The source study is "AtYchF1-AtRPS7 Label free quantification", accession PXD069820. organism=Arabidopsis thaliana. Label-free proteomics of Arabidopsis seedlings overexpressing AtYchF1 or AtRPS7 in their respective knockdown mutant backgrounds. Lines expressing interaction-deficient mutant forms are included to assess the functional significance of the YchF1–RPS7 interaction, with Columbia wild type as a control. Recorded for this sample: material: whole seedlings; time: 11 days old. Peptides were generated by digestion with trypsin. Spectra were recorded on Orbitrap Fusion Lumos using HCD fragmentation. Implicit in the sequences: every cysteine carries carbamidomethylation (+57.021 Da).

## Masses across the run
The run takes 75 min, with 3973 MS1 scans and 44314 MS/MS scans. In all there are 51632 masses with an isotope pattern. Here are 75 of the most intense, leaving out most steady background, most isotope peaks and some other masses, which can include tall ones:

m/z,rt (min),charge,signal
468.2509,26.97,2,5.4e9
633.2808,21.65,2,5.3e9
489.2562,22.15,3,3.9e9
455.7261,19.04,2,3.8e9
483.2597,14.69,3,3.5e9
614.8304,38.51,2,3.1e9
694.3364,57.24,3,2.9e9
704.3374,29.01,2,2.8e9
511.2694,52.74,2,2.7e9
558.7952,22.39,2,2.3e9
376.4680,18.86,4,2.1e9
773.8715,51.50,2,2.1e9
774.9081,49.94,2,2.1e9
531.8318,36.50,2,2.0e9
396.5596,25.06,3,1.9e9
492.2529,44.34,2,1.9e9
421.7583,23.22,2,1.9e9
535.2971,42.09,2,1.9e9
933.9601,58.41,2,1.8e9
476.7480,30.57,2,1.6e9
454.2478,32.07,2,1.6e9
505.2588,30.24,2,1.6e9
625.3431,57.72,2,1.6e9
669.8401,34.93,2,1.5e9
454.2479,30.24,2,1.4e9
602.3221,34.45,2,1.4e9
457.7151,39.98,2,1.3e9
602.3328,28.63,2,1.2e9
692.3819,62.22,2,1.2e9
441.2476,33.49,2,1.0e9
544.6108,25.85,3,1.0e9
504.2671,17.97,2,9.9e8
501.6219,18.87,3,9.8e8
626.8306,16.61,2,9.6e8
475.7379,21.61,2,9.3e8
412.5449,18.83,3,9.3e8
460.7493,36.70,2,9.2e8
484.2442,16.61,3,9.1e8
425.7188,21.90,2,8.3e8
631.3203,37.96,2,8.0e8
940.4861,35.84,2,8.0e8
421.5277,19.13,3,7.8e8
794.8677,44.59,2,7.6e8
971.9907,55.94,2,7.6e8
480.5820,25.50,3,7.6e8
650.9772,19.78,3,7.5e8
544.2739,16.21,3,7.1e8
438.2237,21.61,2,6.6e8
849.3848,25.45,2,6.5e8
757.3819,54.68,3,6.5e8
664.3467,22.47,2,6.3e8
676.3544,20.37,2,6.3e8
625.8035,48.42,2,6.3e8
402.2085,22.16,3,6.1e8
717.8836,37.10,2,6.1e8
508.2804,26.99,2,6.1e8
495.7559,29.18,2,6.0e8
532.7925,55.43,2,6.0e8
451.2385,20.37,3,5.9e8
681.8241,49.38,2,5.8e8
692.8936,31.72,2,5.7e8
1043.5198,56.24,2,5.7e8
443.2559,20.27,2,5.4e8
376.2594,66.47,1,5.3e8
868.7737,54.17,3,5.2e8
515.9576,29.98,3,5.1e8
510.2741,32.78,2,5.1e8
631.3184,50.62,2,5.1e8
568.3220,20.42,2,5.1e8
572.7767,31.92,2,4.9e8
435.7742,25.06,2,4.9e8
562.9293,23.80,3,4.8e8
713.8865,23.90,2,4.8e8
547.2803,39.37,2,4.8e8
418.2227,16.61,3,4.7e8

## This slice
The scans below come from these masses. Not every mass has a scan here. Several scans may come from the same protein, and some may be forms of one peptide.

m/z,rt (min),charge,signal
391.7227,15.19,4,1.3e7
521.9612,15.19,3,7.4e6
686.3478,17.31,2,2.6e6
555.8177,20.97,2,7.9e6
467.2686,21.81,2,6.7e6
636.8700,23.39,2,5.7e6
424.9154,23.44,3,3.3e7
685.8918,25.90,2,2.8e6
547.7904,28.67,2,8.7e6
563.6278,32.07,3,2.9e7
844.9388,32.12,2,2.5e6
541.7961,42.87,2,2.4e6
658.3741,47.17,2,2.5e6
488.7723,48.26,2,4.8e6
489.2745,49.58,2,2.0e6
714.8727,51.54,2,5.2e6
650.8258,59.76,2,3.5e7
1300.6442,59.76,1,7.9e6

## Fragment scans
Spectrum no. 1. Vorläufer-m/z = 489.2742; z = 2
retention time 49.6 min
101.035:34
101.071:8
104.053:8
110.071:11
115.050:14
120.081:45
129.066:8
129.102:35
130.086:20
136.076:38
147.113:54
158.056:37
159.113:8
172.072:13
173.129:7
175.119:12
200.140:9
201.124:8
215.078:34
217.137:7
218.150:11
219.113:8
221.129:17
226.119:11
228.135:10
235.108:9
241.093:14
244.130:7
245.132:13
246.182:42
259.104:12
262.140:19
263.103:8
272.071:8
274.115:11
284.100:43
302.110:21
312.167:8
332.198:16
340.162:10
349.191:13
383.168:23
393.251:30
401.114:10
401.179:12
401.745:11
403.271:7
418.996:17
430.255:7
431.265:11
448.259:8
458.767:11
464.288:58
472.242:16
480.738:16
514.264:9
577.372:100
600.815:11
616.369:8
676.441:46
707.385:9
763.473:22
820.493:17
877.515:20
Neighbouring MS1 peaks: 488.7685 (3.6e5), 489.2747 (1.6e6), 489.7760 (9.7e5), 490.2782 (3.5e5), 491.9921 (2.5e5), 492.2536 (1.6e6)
Top candidate: [+43.0058]-GGGSVIAFVK
Certainty: probable
Protein: Lactoylglutathione lyase GLX1 (GLX1, O65398)
Assigned peaks:
577.372,y5+
464.288,y4+
147.113,y1+
676.441,y6+
120.081,imm(F)
284.100,b4-H2O+
246.182,y2+
158.056,b2+
129.102,y1-H2O+
215.078,b3+
101.035,b1+
393.251,y3+
383.168,b5-H2O+
763.473,y7+
302.110,b4+
130.086,y1-NH3+
877.515,y9+
820.493,y8+
332.198,IAF internal
115.050,GG internal
401.179,b5+
401.745,y8-H2O++
274.115,a4+
431.265,VIAF internal
226.119,GSV-H2O internal
514.264,b6+
219.113,AF internal
430.255,y9-H2O++
244.130,GSV internal

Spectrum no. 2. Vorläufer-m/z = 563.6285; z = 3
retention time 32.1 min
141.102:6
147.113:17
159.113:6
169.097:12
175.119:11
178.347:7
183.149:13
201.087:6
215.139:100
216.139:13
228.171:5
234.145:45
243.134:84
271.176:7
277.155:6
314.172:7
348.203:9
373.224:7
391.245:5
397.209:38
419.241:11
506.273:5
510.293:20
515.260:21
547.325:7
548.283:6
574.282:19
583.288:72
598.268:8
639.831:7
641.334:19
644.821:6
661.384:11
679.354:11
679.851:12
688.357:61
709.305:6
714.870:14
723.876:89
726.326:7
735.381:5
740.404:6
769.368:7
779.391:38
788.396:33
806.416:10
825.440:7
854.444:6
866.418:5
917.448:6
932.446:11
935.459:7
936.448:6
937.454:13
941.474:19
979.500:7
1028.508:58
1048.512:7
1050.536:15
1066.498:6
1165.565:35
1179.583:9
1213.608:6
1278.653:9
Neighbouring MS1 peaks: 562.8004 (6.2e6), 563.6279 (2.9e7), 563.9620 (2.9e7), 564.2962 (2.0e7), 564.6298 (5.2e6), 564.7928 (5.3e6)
Top candidate: IEAPIHSSNVMLYSK
Certainty: confident
Protein: Large ribosomal subunit protein uL24c (RPL24, P92959)
Assigned peaks:
215.139,a2+
723.876,y13++
243.134,b2+
583.288,y10++
688.357,y12++
1028.508,y9+
234.145,y2+
779.391,y14-H2O++
397.209,y3+
1165.565,y10+
788.396,y14++
510.293,y4+
574.282,y10-H2O++
941.474,y8+
641.334,y5+
147.113,y1+
714.870,y13-H2O++
169.097,AP internal
679.851,y12-H2O++ isotope
932.446,b9-NH3+
679.354,y12-H2O++
419.241,APIH internal
1278.653,y11+
348.203,PIH internal
1179.583,b11+
314.172,b3+
639.831,y11++
277.155,LY internal
141.102,AP-CO internal
854.444,y7+
740.404,y6+
201.087,EA internal

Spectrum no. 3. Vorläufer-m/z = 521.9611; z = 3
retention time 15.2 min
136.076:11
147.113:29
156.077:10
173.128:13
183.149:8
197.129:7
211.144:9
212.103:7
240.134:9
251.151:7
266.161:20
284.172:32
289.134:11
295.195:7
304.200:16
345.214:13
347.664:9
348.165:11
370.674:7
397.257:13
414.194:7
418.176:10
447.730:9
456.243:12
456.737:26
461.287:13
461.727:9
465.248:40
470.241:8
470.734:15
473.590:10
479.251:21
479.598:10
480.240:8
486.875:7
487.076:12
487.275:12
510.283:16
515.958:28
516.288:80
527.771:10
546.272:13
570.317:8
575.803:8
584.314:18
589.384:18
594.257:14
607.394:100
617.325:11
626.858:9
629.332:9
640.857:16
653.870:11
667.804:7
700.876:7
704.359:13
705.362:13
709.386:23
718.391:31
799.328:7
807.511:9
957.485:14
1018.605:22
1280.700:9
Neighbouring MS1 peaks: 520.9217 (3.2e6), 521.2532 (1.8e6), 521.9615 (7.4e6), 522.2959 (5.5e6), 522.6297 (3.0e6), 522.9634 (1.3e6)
Top candidate: KECKPNSLPILHK
Certainty: confident
Protein: Large ribosomal subunit protein uL24c (RPL24, P92959)
Assigned peaks:
607.394,y5+
516.288,p-NH3+++
284.172,y2+
718.391,y12++
147.113,y1+
515.958,p-H2O+++
709.386,b12++
1018.605,y9+
479.251,b8++
266.161,y2-H2O+
584.314,b10++
640.857,b11++
304.200,y5++
470.734,b8-NH3++
957.485,b8+
546.272,b4+
397.257,y3+
461.287,PILH internal
653.870,y11++
289.134,CK internal
418.176,b3+
527.771,b9++
211.144,LP internal
240.134,b2-H2O+
1280.700,b11+
807.511,y7+
470.241,b8-H2O++
183.149,LP-CO internal
575.803,b10-NH3++
212.103,PN internal
370.674,b6-NH3++
700.876,b12-NH3++
251.151,LH internal
414.194,b7-NH3++

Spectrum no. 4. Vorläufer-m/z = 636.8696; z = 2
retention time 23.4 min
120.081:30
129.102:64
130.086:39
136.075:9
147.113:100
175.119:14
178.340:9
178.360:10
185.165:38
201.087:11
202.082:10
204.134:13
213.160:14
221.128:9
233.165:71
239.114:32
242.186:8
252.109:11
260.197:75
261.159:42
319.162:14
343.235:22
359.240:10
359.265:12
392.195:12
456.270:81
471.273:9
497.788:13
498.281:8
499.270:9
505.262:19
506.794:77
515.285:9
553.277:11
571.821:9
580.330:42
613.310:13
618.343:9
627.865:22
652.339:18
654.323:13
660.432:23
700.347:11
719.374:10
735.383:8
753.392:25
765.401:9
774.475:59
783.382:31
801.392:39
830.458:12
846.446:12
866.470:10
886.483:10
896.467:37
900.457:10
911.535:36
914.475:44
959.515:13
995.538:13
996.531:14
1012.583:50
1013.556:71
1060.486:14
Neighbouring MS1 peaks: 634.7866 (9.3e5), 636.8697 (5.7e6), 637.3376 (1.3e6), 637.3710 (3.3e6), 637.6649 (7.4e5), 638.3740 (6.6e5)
Top candidate: IFTHNSTIVIK
Certainty: confident
Protein: Large ribosomal subunit protein uL24c (RPL24, P92959)
Assigned peaks:
147.113,y1+
456.270,y8++
506.794,y9++
260.197,y2+
1013.556,b9+
233.165,a2+
129.102,y1-H2O+
774.475,y7+
1012.583,y9+
914.475,b8+
261.159,b2+
580.330,y10++
801.392,b7+
130.086,y1-NH3+
185.165,IV-CO internal
896.467,b8-H2O+
911.535,y8+
239.114,TH internal
783.382,b7-H2O+
120.081,imm(F)
660.432,y6+
627.865,p-H2O++
213.160,IV internal
613.310,b5+
497.788,y9-H2O++
995.538,b9-H2O+
359.265,y3+
392.195,b7-H2O++
700.347,b6+
252.109,HN internal
202.082,NS internal
886.483,a8+
471.273,a4+
571.821,y10-NH3++
499.270,b4+
242.186,y2-H2O+
498.281,y9-NH3++

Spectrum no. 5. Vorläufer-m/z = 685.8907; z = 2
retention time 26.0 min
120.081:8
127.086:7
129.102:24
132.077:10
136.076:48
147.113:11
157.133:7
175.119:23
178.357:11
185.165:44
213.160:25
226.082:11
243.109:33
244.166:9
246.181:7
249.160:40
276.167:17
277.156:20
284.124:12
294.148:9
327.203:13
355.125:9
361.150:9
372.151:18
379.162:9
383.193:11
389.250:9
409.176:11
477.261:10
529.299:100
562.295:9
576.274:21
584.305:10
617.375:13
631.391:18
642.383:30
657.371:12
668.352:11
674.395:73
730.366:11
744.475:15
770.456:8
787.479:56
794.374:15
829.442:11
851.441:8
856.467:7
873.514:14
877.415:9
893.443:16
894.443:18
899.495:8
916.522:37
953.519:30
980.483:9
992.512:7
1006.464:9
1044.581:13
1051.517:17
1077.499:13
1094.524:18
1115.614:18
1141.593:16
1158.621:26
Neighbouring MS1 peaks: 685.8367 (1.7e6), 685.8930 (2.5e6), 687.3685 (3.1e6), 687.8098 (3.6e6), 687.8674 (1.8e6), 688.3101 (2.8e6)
Top candidate: IVNQELGGK[+43.0058]ITR
Certainty: probable
Protein: Lactoylglutathione lyase GLX1 (GLX1, O65398)
Assigned peaks:
674.395,y6+
787.479,y7+
185.165,a2+
916.522,y8+
1158.621,y10+
213.160,b2+
175.119,y1+
372.151,NQE internal
276.167,y2+
1141.593,y10-NH3+
327.203,b3+
1044.581,y9+
617.375,y5+
657.371,y6-NH3+
584.305,b5+
389.250,y3+
770.456,y7-NH3+
899.495,y8-NH3+

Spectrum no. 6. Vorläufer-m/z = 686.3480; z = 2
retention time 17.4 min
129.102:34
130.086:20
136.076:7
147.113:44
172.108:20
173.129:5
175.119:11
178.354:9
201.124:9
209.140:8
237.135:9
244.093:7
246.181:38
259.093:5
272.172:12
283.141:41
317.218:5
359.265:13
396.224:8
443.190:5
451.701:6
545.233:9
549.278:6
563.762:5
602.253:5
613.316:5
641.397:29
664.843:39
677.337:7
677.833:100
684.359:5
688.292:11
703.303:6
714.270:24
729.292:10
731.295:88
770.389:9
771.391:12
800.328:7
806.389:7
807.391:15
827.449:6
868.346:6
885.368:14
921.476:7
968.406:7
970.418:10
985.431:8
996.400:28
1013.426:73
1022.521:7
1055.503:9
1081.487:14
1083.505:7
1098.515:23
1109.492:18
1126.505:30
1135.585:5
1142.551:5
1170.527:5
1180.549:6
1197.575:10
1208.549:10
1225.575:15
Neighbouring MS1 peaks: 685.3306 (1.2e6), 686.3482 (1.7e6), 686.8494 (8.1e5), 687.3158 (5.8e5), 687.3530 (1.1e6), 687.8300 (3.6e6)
Top candidate: [+43.0058]-SREEGEPGQIVK
Certainty: possible
Protein: Large ribosomal subunit protein uL24c (RPL24, P92959), if the peptide is right
Assigned peaks:
677.833,p-NH3++
731.295,b6+
1013.426,b9+
147.113,y1+
283.141,PGQ internal
246.181,y2+
129.102,y1-H2O+
1126.505,b10+
641.397,y6+
996.400,b9-NH3+
714.270,b6-NH3+
1098.515,a10+
130.086,y1-NH3+
1109.492,b10-NH3+
1225.575,b11+
885.368,b8+
359.265,y3+
1208.549,b11-NH3+
545.233,b4+
396.224,PGQI internal
985.431,a9+
677.337,p-H2O++
703.303,a6+
868.346,b8-NH3+
563.762,b10++
443.190,b8++
259.093,EE internal
602.253,b5+

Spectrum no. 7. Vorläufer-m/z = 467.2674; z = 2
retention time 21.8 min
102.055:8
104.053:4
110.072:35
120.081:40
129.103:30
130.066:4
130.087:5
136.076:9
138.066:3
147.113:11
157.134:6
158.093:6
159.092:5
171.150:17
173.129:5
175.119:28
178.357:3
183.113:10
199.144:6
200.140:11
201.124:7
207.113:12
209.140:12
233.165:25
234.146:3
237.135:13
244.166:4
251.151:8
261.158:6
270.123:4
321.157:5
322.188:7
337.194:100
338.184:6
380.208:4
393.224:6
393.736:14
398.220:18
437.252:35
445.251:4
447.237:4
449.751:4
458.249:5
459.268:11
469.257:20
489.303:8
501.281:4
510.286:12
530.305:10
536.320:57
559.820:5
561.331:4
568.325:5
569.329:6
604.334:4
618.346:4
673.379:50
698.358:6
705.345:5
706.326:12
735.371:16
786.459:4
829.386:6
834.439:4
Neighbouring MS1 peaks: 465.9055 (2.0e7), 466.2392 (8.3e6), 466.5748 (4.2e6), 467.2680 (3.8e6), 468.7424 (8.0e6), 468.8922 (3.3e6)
Top candidate: FLHVVYR
Certainty: confident
Protein: Lactoylglutathione lyase GLX1 (GLX1, O65398)
Assigned peaks:
337.194,y5++
536.320,y4+
673.379,y5+
120.081,imm(F)
437.252,y3+
110.072,imm(H)
175.119,y1+
233.165,a2+
398.220,b3+
171.150,VV-CO internal
393.736,y6++
237.135,HV internal
209.140,HV-CO internal
136.076,imm(Y)
251.151,LH internal
158.093,y1-NH3+
199.144,VV internal
338.184,y2+
261.158,b2+
321.157,y2-NH3+
786.459,y6+

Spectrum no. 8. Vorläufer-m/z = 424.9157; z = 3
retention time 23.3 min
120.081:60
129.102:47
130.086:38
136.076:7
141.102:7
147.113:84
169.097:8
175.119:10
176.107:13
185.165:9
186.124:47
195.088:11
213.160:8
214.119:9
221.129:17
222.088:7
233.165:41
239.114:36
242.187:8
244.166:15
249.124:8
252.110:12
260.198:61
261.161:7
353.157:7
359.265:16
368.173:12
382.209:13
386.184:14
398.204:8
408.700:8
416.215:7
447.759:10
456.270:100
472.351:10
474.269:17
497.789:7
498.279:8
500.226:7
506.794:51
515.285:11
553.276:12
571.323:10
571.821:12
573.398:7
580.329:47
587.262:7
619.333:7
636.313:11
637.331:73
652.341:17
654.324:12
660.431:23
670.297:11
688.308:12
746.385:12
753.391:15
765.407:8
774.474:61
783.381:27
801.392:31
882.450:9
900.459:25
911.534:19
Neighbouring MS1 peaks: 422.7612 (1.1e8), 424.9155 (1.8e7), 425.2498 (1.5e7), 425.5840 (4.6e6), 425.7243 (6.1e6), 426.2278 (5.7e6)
The same neutral mass as scan 4, in a different charge state and at about the same time. The peaks in common include that scan's y2+, y3+, y6+, y7+, y8+, y8++, y9++ and y10++.
Top candidate: IFTHNSTIVIK
Certainty: confident
Protein: Large ribosomal subunit protein uL24c (RPL24, P92959)
Assigned peaks:
456.270,y8++
147.113,y1+
260.198,y2+
774.474,y7+
120.081,imm(F)
506.794,y9++
129.102,y1-H2O+
580.329,y10++
233.165,a2+
130.086,y1-NH3+
239.114,TH internal
801.392,b7+
783.381,b7-H2O+
660.431,y6+
911.534,y8+
221.129,FT-CO internal
359.265,y3+
386.184,FTH internal
571.821,y10-NH3++
252.110,HN internal
368.173,FTH-H2O internal
447.759,y8-NH3++
472.351,y4+
571.323,y10-H2O++
185.165,IV-CO internal
498.279,y9-NH3++
213.160,IV internal
242.187,y2-H2O+
249.124,FT internal
416.215,NSTI internal
497.789,y9-H2O++
500.226,FTHN internal
573.398,y5+
261.161,b2+
353.157,THN internal

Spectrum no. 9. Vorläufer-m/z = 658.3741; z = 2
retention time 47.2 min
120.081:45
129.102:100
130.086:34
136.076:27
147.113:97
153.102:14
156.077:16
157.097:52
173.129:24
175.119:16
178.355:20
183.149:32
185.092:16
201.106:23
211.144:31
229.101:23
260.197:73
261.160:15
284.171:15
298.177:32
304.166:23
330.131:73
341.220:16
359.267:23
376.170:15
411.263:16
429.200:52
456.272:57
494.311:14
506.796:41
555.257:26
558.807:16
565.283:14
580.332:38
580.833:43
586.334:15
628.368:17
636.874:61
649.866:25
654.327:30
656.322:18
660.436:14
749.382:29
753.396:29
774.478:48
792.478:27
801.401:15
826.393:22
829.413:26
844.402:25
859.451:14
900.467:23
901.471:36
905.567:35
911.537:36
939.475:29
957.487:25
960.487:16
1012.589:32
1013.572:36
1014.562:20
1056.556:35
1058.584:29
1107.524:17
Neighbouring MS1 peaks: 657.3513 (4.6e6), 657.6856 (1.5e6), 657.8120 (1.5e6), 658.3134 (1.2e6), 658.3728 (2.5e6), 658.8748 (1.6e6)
Against scan 8, this peptide measures about 43.01 Da heavier. Recurring here: that scan's y2+, y3+, y6+, y7+, y8+, y8++, y9++ and y10++. Shifted by that mass: that scan's b2+ to 304.166, b7+ to 844.402.
Top candidate: [+43.0058]-IFTHNSTIVIK
Certainty: probable
Protein: Large ribosomal subunit protein uL24c (RPL24, P92959)
Assigned peaks:
129.102,a1+
147.113,y1+
260.197,y2+
456.272,y8++
157.097,b1+
774.478,y7+
120.081,imm(F)
580.833,y10++ isotope
506.796,y9++
580.332,y10++
911.537,y8+
1056.556,b9+
130.086,y1-NH3+
1012.589,y9+
939.475,b8-H2O+
649.866,p-NH3++
957.487,b8+
844.402,b7+
304.166,b2+
359.267,y3+
826.393,b7-H2O+
656.322,b5+
660.436,y6+

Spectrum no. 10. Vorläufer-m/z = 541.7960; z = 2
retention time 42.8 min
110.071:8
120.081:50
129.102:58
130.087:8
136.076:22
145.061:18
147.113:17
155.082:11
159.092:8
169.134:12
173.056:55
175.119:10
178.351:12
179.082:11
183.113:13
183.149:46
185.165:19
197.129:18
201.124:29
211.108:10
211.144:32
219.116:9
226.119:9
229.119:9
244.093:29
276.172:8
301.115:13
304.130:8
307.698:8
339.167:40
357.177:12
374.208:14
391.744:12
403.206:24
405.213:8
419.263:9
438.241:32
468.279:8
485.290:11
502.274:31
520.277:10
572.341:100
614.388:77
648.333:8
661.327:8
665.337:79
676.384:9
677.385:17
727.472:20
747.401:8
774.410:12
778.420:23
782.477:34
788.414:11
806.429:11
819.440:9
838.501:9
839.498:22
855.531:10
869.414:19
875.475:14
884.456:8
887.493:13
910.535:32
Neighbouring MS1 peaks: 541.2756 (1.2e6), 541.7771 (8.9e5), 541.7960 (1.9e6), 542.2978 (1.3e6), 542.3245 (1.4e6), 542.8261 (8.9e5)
Top candidate: [+43.0058]-EAGPLPGLGTK
Certainty: probable
Protein: Lactoylglutathione lyase GLX1 (GLX1, O65398)
Assigned peaks:
572.341,y6+
129.102,y1-H2O+
173.056,b1+
782.477,y8+
910.535,y10+
244.093,b2+
839.498,y9+
145.061,a1+
147.113,y1+
301.115,b3+
391.744,y8++
226.119,AGP internal
130.087,y1-NH3+

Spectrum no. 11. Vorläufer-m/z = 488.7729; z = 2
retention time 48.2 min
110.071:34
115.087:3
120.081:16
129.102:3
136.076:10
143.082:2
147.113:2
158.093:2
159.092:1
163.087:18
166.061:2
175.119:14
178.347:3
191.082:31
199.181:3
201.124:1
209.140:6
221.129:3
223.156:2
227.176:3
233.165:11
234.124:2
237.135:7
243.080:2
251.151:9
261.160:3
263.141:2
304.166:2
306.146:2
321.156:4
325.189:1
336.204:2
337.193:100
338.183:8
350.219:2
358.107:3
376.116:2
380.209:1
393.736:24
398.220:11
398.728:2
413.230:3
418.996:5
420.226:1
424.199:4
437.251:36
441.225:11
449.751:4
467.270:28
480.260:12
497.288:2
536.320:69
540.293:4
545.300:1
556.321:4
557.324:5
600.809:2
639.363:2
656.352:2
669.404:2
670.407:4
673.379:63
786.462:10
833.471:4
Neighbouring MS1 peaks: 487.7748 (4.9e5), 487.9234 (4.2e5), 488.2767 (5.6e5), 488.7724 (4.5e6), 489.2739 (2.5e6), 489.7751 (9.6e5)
Against scan 7, this peptide measures about 43.01 Da heavier. Shared peaks include scan 7's y1+, y2+, y3+, y4+, y5+, y5++, y6+ and y6++. Shifted by that mass: that scan's b2+ to 304.166, b3+ to 441.225.
Top candidate: [+43.0058]-FLHVVYR
Certainty: probable
Protein: Lactoylglutathione lyase GLX1 (GLX1, O65398)
Assigned peaks:
337.193,y5++
536.320,y4+
673.379,y5+
437.251,y3+
110.071,imm(H)
191.082,b1+
393.736,y6++
163.087,a1+
120.081,imm(F)
175.119,y1+
480.260,p-NH3++
441.225,b3+
786.462,y6+
136.076,imm(Y)
251.151,LH internal
338.183,y2+
237.135,HV internal
209.140,HV-CO internal
321.156,y2-NH3+
540.293,b4+
413.230,a3+
223.156,LH-CO internal
350.219,LHV internal
263.141,VY internal
158.093,y1-NH3+
656.352,y5-NH3+
304.166,b2+
336.204,HVV internal
639.363,b5+
420.226,y3-NH3+

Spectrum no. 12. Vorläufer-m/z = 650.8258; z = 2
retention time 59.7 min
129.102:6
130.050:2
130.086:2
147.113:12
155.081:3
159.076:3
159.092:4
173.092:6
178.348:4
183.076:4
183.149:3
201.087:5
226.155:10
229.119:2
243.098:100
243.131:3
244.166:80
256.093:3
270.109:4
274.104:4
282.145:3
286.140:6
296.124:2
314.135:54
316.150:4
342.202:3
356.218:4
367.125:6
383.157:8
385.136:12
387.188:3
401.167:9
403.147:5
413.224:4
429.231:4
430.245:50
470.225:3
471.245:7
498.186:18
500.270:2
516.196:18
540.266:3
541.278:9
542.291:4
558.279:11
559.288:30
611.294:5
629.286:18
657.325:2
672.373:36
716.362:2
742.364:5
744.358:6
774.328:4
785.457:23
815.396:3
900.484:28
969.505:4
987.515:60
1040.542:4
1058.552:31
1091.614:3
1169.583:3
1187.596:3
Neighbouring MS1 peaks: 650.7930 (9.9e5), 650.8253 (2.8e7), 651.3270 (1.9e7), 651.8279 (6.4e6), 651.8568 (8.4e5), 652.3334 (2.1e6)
Top candidate: [+42.0106]-AEASDLLEWPK
Certainty: confident
Protein: Lactoylglutathione lyase GLX1 (GLX1, O65398)
Assigned peaks:
243.098,b2+
244.166,y2+
987.515,y8+
314.135,b3+
430.245,y3+
672.373,y5+
1058.552,y9+
559.288,y4+
900.484,y7+
785.457,y6+
516.196,b5+
498.186,b5-H2O+
147.113,y1+
226.155,y2-H2O+
401.167,b4+
541.278,y4-H2O+
383.157,b4-H2O+
471.245,DLLE internal
173.092,EA-CO internal
129.102,y1-H2O+
286.140,a3+
742.364,b7+
403.147,EASD internal
201.087,EA internal
274.104,ASD internal
1040.542,y9-H2O+
356.218,LLE internal
183.076,EA-H2O internal
159.092,imm(W)
316.150,SDL internal
969.505,y8-H2O+
387.188,ASDL internal
342.202,DLL internal
159.076,AS internal
256.093,ASD-H2O internal
1187.596,y10+
1169.583,y10-H2O+
130.086,y1-NH3+
296.124,b3-H2O+
229.119,DL internal

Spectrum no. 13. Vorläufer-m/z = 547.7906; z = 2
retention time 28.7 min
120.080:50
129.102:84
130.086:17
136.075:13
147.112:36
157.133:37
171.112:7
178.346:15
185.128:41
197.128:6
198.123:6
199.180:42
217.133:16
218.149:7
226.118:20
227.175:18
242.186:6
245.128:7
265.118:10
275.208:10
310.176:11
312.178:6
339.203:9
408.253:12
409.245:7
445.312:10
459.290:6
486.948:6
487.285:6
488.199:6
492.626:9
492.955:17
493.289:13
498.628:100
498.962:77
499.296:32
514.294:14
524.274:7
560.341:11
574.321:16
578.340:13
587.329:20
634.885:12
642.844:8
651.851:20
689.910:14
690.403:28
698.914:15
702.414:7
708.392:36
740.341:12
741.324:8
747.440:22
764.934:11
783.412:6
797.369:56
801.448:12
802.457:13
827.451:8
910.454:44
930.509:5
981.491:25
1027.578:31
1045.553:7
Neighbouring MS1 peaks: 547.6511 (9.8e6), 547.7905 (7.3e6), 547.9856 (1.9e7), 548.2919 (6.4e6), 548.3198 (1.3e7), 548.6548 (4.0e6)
Top candidate: IAIGTDDVYK
Certainty: confident
Protein: Lactoylglutathione lyase GLX1 (GLX1, O65398) (or a close relative)
Assigned peaks:
129.102,y1-H2O+
797.369,y7+
910.454,y8+
185.128,b2+
157.133,a2+
147.112,y1+
981.491,y9+
130.086,y1-NH3+
136.075,imm(Y)
740.341,y6+
310.176,y2+
524.274,y4+
409.245,y3+

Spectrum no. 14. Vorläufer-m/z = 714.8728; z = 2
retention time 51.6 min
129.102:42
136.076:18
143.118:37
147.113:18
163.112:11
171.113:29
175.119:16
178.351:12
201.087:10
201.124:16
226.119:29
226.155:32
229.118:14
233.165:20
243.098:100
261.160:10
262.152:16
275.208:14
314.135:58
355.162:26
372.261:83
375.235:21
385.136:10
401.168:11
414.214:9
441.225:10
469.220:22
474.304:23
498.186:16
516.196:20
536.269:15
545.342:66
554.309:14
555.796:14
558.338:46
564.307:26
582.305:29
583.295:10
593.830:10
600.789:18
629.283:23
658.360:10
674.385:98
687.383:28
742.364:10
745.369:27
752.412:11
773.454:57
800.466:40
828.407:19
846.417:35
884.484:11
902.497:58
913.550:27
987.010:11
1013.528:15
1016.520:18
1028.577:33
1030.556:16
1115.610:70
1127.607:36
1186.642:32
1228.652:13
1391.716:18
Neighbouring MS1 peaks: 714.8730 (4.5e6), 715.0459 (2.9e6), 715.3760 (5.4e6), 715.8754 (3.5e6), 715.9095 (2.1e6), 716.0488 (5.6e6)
Against scan 12, this peptide measures about 128.09 Da heavier. Recurring here: that scan's b2+, b3+, b4+, b5+, b7+ and y1+. Shifted by that mass: that scan's y2+ to 372.261 (y3+ here), y3+ to 558.338 (y4+ here), y4+ to 687.383 (y5+ here), y5+ to 800.466 (y6+ here), y6+ to 913.550 (y7+ here).
Top candidate: [+42.0106]-AEASDLLEWPKK
Certainty: confident
Protein: Lactoylglutathione lyase GLX1 (GLX1, O65398)
Assigned peaks:
243.098,b2+
372.261,y3+
1115.610,y9+
314.135,b3+
558.338,y4+
129.102,y1-H2O+
800.466,y6+
1028.577,y8+
1186.642,y10+
687.383,y5+
913.550,y7+
629.283,b6+
516.196,b5+
147.113,y1+
498.186,b5-H2O+
275.208,y2+
401.168,b4+
593.830,y10++
742.364,b7+
Probably co-isolated: VAPAYHLYTPQEVEAVISR [z=3] - b2+ 171.113, y1+ 175.119, y2+ 262.152, y3+ 375.235, y4+ 474.304, y5+ 545.342, y6+ 674.385, b7+ 752.412, y7+ 773.454, y8+ 902.497, b9+ 1016.520, y9+ 1030.556, y10+ 1127.607, y11+ 1228.652, y12+ 1391.716

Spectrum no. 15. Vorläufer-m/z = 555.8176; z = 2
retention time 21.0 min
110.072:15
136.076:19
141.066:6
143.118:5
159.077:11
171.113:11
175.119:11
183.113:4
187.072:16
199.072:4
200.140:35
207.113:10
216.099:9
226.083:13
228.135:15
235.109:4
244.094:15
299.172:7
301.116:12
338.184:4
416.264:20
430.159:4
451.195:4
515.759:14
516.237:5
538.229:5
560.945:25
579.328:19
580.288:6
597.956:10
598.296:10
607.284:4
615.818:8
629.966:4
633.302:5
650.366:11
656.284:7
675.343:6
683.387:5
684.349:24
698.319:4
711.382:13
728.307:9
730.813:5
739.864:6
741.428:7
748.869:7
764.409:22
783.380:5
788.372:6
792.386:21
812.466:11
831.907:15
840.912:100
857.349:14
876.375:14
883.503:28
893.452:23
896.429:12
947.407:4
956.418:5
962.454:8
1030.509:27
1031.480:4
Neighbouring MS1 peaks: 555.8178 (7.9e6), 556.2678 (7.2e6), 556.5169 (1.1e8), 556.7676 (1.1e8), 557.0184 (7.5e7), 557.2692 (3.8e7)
Top candidate: NIAASVSAHLK
Certainty: probable
Protein: Bifunctional monothiol glutaredoxin-S16, chloroplastic (GRXS16, Q8H7F6)
Assigned peaks:
200.140,a2+
883.503,y9+
110.072,imm(H)
228.135,b2+
812.466,y8+
741.428,y7+
299.172,b3+
Probably co-isolated: IGENEPSEHSIHENAYGLAR [z=4] - b2+ 171.113, y1+ 175.119, y4+ 416.264, y5+ 579.328, y6+ 650.366, y7+ 764.409, y8+ 893.452, y9+ 1030.509

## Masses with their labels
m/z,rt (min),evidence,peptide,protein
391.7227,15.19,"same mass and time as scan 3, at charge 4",KECKPNSLPILHK,RPL24
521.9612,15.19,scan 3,KECKPNSLPILHK,RPL24
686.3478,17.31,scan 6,[+43.0058]-SREEGEPGQIVK (uncertain),"RPL24, if the peptide is right"
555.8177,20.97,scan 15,NIAASVSAHLK,GRXS16
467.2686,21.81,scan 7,FLHVVYR,GLX1
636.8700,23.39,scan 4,IFTHNSTIVIK,RPL24
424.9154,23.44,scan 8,IFTHNSTIVIK,RPL24
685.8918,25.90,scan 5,IVNQELGGK[+43.0058]ITR,GLX1
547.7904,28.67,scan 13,IAIGTDDVYK,GLX1 (or a close relative)
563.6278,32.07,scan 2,IEAPIHSSNVMLYSK,RPL24
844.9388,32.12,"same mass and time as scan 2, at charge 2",IEAPIHSSNVMLYSK,RPL24
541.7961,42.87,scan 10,[+43.0058]-EAGPLPGLGTK,GLX1
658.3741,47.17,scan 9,[+43.0058]-IFTHNSTIVIK,RPL24
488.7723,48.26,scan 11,[+43.0058]-FLHVVYR,GLX1
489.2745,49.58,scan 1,[+43.0058]-GGGSVIAFVK,GLX1
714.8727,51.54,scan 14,[+42.0106]-AEASDLLEWPKK,GLX1
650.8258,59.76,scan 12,[+42.0106]-AEASDLLEWPK,GLX1
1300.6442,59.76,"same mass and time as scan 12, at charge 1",[+42.0106]-AEASDLLEWPK,GLX1

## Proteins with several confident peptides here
- Scans 1, 5, 7, 10, 11, 12, 13 and 14: 7 peptides of Lactoylglutathione lyase GLX1 (GLX1, O65398). These scans cover residues 2-13, 18-24, 120-129, 220-229 and 236-258 of its 283 residues. 1 of the peptides could also come from a close relative.
- Scans 2, 3, 4, 8 and 9: 3 peptides of Large ribosomal subunit protein uL24c (RPL24, P92959). These scans cover residues 58-70, 96-106 and 129-143 of its 198 residues. Scan 6 may belong here too.